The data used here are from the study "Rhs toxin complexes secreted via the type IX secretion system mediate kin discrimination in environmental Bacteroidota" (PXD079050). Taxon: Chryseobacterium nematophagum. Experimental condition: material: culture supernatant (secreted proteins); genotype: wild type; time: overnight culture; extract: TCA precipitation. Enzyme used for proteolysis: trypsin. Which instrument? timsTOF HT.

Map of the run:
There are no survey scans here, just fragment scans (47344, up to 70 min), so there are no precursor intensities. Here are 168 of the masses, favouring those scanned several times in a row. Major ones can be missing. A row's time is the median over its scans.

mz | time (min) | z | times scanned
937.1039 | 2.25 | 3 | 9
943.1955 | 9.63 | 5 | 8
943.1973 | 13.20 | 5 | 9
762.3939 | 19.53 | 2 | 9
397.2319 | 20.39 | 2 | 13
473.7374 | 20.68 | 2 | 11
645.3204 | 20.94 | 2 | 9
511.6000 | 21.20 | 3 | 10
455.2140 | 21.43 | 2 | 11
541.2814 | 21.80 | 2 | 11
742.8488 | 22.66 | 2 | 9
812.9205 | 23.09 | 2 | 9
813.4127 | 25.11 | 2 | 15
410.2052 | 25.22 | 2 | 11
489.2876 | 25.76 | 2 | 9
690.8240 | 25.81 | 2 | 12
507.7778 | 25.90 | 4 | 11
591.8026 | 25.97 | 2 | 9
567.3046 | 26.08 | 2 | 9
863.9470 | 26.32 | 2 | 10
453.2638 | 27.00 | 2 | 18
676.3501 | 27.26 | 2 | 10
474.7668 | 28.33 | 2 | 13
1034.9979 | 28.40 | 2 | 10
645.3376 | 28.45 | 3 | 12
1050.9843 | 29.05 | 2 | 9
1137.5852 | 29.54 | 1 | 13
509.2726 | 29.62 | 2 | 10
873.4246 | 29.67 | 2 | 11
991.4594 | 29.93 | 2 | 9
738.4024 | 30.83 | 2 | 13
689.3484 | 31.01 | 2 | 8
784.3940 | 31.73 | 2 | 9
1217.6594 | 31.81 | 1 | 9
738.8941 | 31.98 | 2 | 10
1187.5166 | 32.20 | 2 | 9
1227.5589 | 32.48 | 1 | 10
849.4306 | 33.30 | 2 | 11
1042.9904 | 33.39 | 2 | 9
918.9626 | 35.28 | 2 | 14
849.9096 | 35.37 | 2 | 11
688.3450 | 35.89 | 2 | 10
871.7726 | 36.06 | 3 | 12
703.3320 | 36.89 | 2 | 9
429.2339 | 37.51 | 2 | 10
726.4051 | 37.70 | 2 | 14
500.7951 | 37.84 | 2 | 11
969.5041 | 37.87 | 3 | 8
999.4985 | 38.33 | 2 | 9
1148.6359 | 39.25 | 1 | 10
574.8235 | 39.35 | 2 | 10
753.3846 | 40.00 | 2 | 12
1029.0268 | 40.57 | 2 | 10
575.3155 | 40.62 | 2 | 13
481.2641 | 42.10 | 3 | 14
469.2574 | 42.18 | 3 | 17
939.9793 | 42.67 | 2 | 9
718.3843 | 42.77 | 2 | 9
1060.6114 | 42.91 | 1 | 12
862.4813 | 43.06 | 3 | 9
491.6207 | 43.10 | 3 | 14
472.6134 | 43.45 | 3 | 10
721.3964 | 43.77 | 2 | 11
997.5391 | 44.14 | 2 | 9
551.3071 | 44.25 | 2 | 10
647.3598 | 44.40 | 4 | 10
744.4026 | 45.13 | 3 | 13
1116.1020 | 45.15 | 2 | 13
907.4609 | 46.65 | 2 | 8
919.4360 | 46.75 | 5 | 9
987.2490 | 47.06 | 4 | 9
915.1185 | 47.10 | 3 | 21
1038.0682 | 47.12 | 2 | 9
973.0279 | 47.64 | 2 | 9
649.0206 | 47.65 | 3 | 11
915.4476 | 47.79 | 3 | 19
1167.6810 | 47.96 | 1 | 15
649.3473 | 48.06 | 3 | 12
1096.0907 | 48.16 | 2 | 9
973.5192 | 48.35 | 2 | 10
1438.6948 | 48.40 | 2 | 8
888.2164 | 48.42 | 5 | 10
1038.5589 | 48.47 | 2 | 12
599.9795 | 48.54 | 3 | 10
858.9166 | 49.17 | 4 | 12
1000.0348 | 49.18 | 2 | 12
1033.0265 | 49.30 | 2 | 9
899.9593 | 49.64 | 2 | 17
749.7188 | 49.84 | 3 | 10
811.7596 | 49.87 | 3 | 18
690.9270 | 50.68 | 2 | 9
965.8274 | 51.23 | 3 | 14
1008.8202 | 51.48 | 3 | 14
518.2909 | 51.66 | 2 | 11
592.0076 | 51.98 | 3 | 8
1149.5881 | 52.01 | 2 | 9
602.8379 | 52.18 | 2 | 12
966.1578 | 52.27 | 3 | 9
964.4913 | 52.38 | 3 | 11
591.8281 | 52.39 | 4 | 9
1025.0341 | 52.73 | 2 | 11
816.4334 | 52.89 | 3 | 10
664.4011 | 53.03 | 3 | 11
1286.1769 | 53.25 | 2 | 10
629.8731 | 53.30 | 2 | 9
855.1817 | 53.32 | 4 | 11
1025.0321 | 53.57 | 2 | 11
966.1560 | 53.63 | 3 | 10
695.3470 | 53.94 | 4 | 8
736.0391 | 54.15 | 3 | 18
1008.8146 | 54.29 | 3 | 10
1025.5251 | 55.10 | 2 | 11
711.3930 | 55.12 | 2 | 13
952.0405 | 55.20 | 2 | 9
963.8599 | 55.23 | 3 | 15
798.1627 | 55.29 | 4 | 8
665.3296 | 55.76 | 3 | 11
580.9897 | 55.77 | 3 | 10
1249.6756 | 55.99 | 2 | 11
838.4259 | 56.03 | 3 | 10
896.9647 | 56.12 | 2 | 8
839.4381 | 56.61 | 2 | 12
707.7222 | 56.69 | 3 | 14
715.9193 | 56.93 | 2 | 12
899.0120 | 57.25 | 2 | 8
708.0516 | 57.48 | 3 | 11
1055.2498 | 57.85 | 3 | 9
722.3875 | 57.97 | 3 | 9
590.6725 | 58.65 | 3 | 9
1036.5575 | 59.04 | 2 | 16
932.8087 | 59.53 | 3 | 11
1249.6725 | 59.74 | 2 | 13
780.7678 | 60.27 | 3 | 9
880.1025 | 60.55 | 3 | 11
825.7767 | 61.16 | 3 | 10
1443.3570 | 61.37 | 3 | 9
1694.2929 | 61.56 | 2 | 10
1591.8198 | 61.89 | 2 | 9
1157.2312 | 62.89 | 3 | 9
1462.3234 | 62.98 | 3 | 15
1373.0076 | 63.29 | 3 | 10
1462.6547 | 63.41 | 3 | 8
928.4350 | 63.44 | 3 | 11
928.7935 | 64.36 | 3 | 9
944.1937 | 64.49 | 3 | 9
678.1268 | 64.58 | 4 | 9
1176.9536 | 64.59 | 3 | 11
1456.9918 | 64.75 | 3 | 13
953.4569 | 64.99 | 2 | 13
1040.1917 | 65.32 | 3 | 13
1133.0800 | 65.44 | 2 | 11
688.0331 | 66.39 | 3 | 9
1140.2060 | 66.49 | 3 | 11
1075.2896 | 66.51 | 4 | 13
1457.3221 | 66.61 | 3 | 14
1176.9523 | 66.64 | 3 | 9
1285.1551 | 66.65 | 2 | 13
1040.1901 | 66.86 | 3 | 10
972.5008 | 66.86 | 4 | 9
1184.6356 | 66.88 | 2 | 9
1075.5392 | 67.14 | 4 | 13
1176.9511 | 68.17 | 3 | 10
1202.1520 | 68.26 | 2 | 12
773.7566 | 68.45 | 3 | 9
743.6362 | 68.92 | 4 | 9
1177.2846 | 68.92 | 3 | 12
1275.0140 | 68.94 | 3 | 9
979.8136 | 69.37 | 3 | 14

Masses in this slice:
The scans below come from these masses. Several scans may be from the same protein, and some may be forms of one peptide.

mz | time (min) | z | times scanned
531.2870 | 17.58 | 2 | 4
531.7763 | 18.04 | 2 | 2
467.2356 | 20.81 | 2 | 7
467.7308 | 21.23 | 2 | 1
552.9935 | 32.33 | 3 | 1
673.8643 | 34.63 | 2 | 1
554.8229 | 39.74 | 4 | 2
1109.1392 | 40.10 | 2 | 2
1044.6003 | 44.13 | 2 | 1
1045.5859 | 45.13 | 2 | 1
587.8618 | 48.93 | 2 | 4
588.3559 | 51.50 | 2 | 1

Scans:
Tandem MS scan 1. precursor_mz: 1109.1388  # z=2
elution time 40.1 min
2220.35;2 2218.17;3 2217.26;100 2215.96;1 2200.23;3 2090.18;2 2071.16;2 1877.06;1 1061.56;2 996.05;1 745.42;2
Fragment matches: 1061.56 [y9]; 1877.06 [y17]; 996.05 [y18++]; 745.42 [b7]; 2071.16 [b19]; 2217.26 [prec]
Matches:
1) LINGAYIGILKSNDQ(deam)TIVRK (prob. 0.50)
2) LINGAYIGILKSN(deam)DQTIVRK (prob. 0.30)
Positional isomers that this scan does not fully resolve.
From: T9SS C-terminal target domain-containing protein (D1632_10965, A0A3M7LF37), if the peptide is right

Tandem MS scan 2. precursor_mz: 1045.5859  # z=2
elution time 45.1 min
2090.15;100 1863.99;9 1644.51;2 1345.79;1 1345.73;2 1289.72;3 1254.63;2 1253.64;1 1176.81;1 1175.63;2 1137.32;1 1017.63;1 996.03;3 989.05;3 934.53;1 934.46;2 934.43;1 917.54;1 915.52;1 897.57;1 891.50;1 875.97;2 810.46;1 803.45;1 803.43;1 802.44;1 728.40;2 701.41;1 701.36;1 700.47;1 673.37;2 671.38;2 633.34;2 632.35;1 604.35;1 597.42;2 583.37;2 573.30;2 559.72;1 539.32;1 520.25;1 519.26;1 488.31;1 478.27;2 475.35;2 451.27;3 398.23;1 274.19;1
Fragment matches: 274.19 [y2]; 488.31 [y4]; 934.46 [y8]; 1175.63 [y10]; 1345.73 [y12]; 673.37 [y12++]; 1863.99 [y17]; 989.05 [y18++]; 632.35 [b6]; 802.44 [b8]; 915.52 [b9]; 451.27 [b5-H2O]; 728.40 [b7-NH3]; 671.38 [b13-NH3++]; 604.35 [a6]; 2090.15 [prec]; 803.45 [b8 iso1]
Matches:
1) LINGAYIGILKSN(deam)DQ(deam)TIVR (prob. 0.90)
From: T9SS C-terminal target domain-containing protein (D1632_10965, A0A3M7LF37)

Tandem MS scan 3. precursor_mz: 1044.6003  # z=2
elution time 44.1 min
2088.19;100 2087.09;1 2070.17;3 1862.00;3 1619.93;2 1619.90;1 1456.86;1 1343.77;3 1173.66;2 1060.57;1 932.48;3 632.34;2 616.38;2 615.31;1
Against scan 2, the neutral mass is about 1.97 Da lighter. The peaks in common include scan 2's b6. Moved by the same mass: that scan's y8 to 932.48, y10 to 1173.66, y12 to 1343.77, y17 to 1862.00.
Fragment matches: 616.38 [y5]; 932.48 [y8]; 1060.57 [y9]; 1173.66 [y10]; 1343.77 [y12]; 1456.86 [y13]; 1619.90 [y14]; 1862.00 [y17]; 632.34 [b6]; 615.31 [b6-NH3]; 2088.19 [prec]
Matches:
1) LINGAYIGILKSNDQTIVR (prob. 0.90)
From: T9SS C-terminal target domain-containing protein (D1632_10965, A0A3M7LF37)

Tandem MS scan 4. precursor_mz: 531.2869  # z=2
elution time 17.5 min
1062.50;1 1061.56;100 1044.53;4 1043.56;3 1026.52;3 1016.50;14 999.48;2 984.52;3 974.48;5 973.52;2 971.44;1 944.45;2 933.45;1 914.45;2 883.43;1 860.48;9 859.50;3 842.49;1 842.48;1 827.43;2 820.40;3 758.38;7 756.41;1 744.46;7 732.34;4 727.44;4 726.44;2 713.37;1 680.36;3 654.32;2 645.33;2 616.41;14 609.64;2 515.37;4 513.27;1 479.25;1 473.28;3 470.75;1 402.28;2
Fragment matches: 402.28 [y3]; 515.37 [y4]; 616.41 [y5]; 859.50 [y7]; 727.44 [y6-NH3]; 842.48 [y7-NH3]; 479.25 [y8-NH3++]; 1061.56 [prec]
Matches:
1) SN(deam)DQTIVRK (prob. 0.40)
2) SNDQTIVRK picked at isotope +1 (prob. 0.30)
3) SNDQ(deam)TIVRK (prob. 0.20)
From: T9SS C-terminal target domain-containing protein (D1632_10965, A0A3M7LF37)

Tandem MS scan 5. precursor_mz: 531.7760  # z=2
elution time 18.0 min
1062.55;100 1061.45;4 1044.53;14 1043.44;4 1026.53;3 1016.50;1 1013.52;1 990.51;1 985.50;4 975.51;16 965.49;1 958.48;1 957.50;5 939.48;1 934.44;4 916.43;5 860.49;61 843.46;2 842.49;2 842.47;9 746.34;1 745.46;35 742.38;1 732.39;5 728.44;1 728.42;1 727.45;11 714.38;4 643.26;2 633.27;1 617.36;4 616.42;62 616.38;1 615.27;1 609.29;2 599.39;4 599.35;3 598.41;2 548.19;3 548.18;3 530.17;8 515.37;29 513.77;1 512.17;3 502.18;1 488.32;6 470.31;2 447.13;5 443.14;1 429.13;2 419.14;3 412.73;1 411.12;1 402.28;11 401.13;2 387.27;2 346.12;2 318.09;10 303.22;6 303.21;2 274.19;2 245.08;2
Fragment matches: 303.22 [y2]; 402.28 [y3]; 515.37 [y4]; 616.42 [y5]; 745.46 [y6]; 860.49 [y7]; 975.51 [y8]; 318.09 [b3]; 447.13 [b4]; 548.18 [b5]; 916.43 [b8]; 598.41 [y5-H2O]; 599.39 [y5-NH3]; 727.45 [y6-H2O]; 728.44 [y6-NH3]; 842.47 [y7-H2O]; 843.46 [y7-NH3]; 957.50 [y8-H2O]; 958.48 [y8-NH3]; 429.13 [b4-H2O]; 530.17 [b5-H2O]; 643.26 [b6-H2O]; 419.14 [a4]; 1062.55 [prec]; 346.12 [int(DQ(deam)T)]; 470.31 [int(TIVR)]
Matches:
1) SN(deam)DQ(deam)TIVRK (prob. 0.99)
From: T9SS C-terminal target domain-containing protein (D1632_10965, A0A3M7LF37)

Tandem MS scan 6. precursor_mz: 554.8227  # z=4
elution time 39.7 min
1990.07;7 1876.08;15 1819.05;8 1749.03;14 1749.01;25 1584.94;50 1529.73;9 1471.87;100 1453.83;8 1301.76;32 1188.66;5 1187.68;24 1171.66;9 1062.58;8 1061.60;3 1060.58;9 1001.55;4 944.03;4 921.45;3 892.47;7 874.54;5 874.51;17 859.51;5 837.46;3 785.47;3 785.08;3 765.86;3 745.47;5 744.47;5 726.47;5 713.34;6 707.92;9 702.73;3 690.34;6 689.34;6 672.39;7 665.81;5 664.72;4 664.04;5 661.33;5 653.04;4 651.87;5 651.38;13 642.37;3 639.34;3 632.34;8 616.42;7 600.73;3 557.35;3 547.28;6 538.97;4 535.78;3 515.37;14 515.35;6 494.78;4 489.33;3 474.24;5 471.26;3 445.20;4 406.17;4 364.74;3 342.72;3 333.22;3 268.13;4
Against scan 3, this peptide measures about 128.08 Da heavier. The peaks in common include scan 3's b6. Moved by the same mass: that scan's y5 to 744.47 (y6 here), y8 to 1060.58 (y9 here), y9 to 1188.66 (y10 here), y10 to 1301.76 (y11 here), y12 to 1471.87 (y13 here).
Fragment matches: 515.37 [y4]; 616.42 [y5]; 744.47 [y6]; 859.51 [y7]; 1060.58 [y9]; 1188.66 [y10]; 1301.76 [y11]; 651.38 [y11++]; 707.92 [y12++]; 1471.87 [y13]; 1584.94 [y14]; 874.51 [y15++]; 1819.05 [y16]; 1876.08 [y17]; 664.04 [y18+++]; 632.34 [b6]; 726.47 [y6-H2O]; 1171.66 [y10-NH3]; 642.37 [y11-H2O++]; 1453.83 [y13-H2O]; 406.17 [int(NGAY)]
Matches:
1) LINGAYIGILKSNDQTIVRK (prob. 0.99)
From: T9SS C-terminal target domain-containing protein (D1632_10965, A0A3M7LF37)

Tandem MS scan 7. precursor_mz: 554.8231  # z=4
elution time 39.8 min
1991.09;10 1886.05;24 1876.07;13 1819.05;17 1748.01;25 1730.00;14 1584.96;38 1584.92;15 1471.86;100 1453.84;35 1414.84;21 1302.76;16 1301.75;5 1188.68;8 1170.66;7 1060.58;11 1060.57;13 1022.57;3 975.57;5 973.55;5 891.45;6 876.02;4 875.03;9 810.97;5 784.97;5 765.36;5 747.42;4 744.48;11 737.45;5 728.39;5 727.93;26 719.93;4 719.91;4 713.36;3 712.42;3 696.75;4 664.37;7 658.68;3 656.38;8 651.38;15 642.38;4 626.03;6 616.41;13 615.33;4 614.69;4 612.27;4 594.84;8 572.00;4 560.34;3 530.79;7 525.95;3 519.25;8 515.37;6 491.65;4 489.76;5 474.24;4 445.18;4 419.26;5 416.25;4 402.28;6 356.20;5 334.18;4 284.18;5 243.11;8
Same precursor as scan 6 and at about the same time. Recurring here: scan 6's y9, y10, y11, y11++, y13, y14, y16 and y17.
Fragment matches: 402.28 [y3]; 515.37 [y4]; 616.41 [y5]; 744.48 [y6]; 973.55 [y8]; 1060.57 [y9]; 530.79 [y9++]; 1188.68 [y10]; 594.84 [y10++]; 1301.75 [y11]; 651.38 [y11++]; 1414.84 [y12]; 1471.86 [y13]; 1584.96 [y14]; 1748.01 [y15]; 1819.05 [y16]; 1876.07 [y17]; 626.03 [y17+++]; 1170.66 [y10-H2O]; 642.38 [y11-H2O++]; 1453.84 [y13-H2O]; 727.93 [y13-NH3++]; 1730.00 [y15-H2O]; 728.39 [b7-NH3]; 334.18 [int(YIG)]
Matches:
1) LINGAYIGILKSNDQTIVRK (prob. 0.99)
From: T9SS C-terminal target domain-containing protein (D1632_10965, A0A3M7LF37)

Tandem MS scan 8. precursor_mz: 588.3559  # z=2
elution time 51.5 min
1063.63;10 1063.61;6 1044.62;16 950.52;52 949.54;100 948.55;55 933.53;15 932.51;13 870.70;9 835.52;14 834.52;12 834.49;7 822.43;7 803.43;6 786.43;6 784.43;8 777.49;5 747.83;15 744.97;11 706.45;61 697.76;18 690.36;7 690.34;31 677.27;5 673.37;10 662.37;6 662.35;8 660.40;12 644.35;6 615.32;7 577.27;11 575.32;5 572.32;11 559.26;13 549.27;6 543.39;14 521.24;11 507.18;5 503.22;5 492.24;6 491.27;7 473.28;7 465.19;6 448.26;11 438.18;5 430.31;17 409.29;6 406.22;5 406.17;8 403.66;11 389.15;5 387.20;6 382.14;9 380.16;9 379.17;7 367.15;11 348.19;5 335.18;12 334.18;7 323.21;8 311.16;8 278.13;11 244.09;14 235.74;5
Fragment matches: 430.31 [y4]; 543.39 [y5]; 706.45 [y6]; 777.49 [y7]; 834.52 [y8]; 949.54 [y9]; 803.43 [b8]; 932.51 [y9-NH3]; 615.32 [b6-H2O]; 244.09 [int(N(deam)GA)]; 334.18 [int(YIG)]; 348.19 [int(AYI)]
Matches:
1) LIN(deam)GAYIGILK (prob. 0.98)
From: T9SS C-terminal target domain-containing protein (D1632_10965, A0A3M7LF37)

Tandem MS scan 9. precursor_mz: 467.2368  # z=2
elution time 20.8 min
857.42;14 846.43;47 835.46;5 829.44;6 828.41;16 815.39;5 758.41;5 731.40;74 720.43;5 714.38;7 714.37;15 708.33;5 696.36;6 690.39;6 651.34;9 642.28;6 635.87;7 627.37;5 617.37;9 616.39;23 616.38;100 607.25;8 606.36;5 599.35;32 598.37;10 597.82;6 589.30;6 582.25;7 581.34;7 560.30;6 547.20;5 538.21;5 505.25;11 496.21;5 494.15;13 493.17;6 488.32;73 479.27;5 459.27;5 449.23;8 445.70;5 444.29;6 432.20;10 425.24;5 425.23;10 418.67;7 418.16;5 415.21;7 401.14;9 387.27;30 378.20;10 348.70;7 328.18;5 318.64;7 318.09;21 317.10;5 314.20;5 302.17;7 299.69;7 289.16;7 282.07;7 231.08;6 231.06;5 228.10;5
Against scan 5, this peptide measures about 129.08 Da lighter. Shared peaks include that scan's b3. Moved by the same mass: that scan's y6 to 616.38 (y5 here), y7 to 731.40 (y6 here), y8 to 846.43 (y7 here).
Fragment matches: 387.27 [y3]; 488.32 [y4]; 616.38 [y5]; 731.40 [y6]; 846.43 [y7]; 318.09 [b3]; 547.20 [b5]; 598.37 [y5-H2O]; 599.35 [y5-NH3]; 299.69 [y5-H2O++]; 714.37 [y6-NH3]; 828.41 [y7-H2O]; 415.21 [y7-NH3++]; 642.28 [b6-H2O]
Matches:
1) SN(deam)DQTIVR (prob. 0.98)
From: T9SS C-terminal target domain-containing protein (D1632_10965, A0A3M7LF37)

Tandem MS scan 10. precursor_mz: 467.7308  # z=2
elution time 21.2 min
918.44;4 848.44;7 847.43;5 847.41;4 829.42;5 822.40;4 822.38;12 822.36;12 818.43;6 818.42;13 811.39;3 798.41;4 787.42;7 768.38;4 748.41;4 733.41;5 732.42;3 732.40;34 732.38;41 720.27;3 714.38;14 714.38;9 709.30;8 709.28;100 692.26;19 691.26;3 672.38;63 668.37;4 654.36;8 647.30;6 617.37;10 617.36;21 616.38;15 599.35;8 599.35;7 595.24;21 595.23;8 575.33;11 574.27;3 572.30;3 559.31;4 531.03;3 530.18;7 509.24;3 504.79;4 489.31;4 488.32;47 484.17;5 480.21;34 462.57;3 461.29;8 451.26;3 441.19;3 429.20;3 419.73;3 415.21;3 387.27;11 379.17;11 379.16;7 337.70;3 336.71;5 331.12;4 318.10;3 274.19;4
Relative to scan 9, the neutral mass is about 0.99 Da heavier. Recurring here: scan 9's b3, y3 and y4. Shifted by that mass: scan 9's y5 to 617.36, y6 to 732.40, y7 to 847.41.
Fragment matches: 274.19 [y2]; 387.27 [y3]; 488.32 [y4]; 617.36 [y5]; 732.40 [y6]; 847.41 [y7]; 318.10 [b3]; 599.35 [y5-H2O]; 714.38 [y6-H2O]; 829.42 [y7-H2O]; 415.21 [y7-H2O++]; 530.18 [b5-H2O]
Matches:
1) SN(deam)DQ(deam)TIVR (prob. 0.98)
From: T9SS C-terminal target domain-containing protein (D1632_10965, A0A3M7LF37)

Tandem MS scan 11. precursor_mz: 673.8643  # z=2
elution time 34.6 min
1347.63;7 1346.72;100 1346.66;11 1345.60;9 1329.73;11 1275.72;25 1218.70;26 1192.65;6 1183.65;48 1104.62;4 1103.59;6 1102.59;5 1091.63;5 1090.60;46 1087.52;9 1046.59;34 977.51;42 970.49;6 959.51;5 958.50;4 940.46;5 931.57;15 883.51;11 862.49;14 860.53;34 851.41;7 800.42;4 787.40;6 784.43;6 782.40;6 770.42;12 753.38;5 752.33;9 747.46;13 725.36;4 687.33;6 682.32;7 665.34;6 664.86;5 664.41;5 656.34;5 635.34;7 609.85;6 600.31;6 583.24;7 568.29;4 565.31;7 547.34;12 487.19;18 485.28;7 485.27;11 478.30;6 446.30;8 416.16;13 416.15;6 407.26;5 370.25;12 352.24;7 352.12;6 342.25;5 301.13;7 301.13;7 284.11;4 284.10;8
Fragment matches: 407.26 [y3]; 478.30 [y4]; 664.41 [y6]; 860.53 [y8]; 931.57 [y9]; 1046.59 [y10]; 1183.65 [y11]; 301.13 [b2]; 416.16 [b3]; 487.19 [b4]; 940.46 [b9]; 1087.52 [b10]; 752.33 [b7-H2O]; 851.41 [b8-H2O]; 664.86 [prec-H2O++]; 665.34 [prec-NH3++]; 1346.72 [prec]
Matches:
1) YHDAPVSVAFIK (prob. 0.99)
From: Adenine deaminase (ade, A0A3M7TGI9)
Probable second peptide in the scan: AGKIDDSITSVLK (2+), giving 370.25 [b4]; 446.30 [y4]; 485.28 [b5]; 547.34 [y5]; 687.33 [b7]; 747.46 [y7]; 800.42 [b8]; 862.49 [y8]; 977.51 [y9]; 1090.60 [y10]; 1218.70 [y11]; 1275.72 [y12]

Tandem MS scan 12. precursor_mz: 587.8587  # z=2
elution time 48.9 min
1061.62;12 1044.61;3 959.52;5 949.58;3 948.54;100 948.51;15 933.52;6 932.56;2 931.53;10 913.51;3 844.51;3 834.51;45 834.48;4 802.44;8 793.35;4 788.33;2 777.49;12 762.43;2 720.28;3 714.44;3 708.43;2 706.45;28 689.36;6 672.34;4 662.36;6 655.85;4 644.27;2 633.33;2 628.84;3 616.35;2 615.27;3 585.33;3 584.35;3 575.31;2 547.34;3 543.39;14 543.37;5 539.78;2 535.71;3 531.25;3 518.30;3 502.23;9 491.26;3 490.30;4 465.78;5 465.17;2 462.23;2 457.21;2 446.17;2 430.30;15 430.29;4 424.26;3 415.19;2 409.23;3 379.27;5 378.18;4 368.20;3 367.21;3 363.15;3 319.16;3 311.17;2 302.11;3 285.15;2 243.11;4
Compared with scan 8, the neutral mass is about 0.99 Da lighter. Recurring here: that scan's y4, y5, y6, y7 and y8. Shifted by that mass: scan 8's b8 to 802.44, y9 to 948.54.
Fragment matches: 430.30 [y4]; 543.39 [y5]; 706.45 [y6]; 777.49 [y7]; 834.51 [y8]; 948.54 [y9]; 1061.62 [y10]; 802.44 [b8]; 931.53 [y9-NH3]; 1044.61 [y10-NH3]; 285.15 [int(ING)]
Matches:
1) LINGAYIGILK (prob. 0.90)
From: T9SS C-terminal target domain-containing protein (D1632_10965, A0A3M7LF37)

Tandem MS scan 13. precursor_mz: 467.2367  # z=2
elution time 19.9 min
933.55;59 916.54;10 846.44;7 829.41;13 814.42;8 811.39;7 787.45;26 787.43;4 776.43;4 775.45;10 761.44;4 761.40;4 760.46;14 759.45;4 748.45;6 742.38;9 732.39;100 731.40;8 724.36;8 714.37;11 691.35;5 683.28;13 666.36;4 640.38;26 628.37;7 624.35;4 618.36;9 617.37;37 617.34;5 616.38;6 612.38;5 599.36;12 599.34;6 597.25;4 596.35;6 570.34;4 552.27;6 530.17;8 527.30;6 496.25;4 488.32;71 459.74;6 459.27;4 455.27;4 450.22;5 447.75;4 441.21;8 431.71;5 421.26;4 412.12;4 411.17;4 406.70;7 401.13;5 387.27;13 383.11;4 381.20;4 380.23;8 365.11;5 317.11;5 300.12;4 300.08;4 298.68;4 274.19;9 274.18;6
Same precursor as scan 9. A modification may sit on another residue here, which would move the fragments between the two sites. The peaks in common include scan 9's y3, y4 and y7.
Fragment matches: 274.19 [y2]; 387.27 [y3]; 488.32 [y4]; 617.37 [y5]; 732.39 [y6]; 846.44 [y7]; 317.11 [b3]; 599.36 [y5-H2O]; 714.37 [y6-H2O]; 829.41 [y7-NH3]; 300.08 [b3-NH3]; 530.17 [b5-NH3]
Matches:
1) SNDQ(deam)TIVR (prob. 0.99)
From: T9SS C-terminal target domain-containing protein (D1632_10965, A0A3M7LF37)

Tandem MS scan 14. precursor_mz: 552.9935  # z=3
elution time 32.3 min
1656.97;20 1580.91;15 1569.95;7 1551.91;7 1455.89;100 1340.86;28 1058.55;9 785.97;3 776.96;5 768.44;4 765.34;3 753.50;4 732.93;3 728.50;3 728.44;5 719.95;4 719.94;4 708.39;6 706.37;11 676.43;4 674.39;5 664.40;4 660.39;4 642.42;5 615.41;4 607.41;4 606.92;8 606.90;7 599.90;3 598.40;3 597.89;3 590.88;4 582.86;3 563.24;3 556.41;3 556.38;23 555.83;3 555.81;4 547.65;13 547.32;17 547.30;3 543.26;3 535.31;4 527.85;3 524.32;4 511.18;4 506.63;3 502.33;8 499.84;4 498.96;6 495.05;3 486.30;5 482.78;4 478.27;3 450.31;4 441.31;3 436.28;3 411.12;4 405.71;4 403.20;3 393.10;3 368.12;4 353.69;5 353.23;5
Against scan 13, this peptide measures about 723.50 Da heavier. Shifted by that mass: scan 13's y5 to 1340.86 (y11 here), y6 to 1455.89 (y12 here), y7 to 1569.95 (y13 here).
Fragment matches: 502.33 [y4]; 615.41 [y5]; 450.31 [y7++]; 499.84 [y8++]; 556.38 [y9++]; 606.90 [y10++]; 1340.86 [y11]; 1455.89 [y12]; 728.44 [y12++]; 1569.95 [y13]; 597.89 [y10-H2O++]; 598.40 [y10-NH3++]; 719.94 [y12-NH3++]; 1551.91 [y13-H2O]; 776.96 [y13-NH3++]; 547.32 [prec-NH3+++]; 1656.97 [prec]
Matches:
1) SNDQTIVRKILIEK (prob. 0.99)
From: T9SS C-terminal target domain-containing protein (D1632_10965, A0A3M7LF37)

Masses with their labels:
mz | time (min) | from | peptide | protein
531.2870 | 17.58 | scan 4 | SN(deam)DQTIVRK (modification uncertain) | T9SS C-terminal target domain-containing protein (A0A3M7LF37)
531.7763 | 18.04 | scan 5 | SN(deam)DQ(deam)TIVRK | T9SS C-terminal target domain-containing protein (A0A3M7LF37)
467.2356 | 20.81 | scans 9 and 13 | SNDQ(deam)TIVR | T9SS C-terminal target domain-containing protein (A0A3M7LF37)
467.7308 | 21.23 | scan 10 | SN(deam)DQ(deam)TIVR | T9SS C-terminal target domain-containing protein (A0A3M7LF37)
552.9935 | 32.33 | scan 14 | SNDQTIVRKILIEK | T9SS C-terminal target domain-containing protein (A0A3M7LF37)
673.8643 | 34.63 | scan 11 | YHDAPVSVAFIK | ade
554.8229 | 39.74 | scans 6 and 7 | LINGAYIGILKSNDQTIVRK | T9SS C-terminal target domain-containing protein (A0A3M7LF37)
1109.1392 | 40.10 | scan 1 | LINGAYIGILKSNDQ(deam)TIVRK (uncertain) | T9SS C-terminal target domain-containing protein (A0A3M7LF37), if the peptide is right
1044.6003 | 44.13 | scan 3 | LINGAYIGILKSNDQTIVR | T9SS C-terminal target domain-containing protein (A0A3M7LF37)
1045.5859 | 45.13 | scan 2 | LINGAYIGILKSN(deam)DQ(deam)TIVR | T9SS C-terminal target domain-containing protein (A0A3M7LF37)
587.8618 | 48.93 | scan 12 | LINGAYIGILK | T9SS C-terminal target domain-containing protein (A0A3M7LF37)
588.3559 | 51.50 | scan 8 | LIN(deam)GAYIGILK | T9SS C-terminal target domain-containing protein (A0A3M7LF37)

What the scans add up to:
- Scans 2, 3, 4, 5, 6, 7, 8, 9, 10, 12, 13 and 14: 6 peptides of T9SS C-terminal target domain-containing protein (D1632_10965, A0A3M7LF37). These scans cover residues 369-393 of its 393 residues. Scan 1 may belong here too.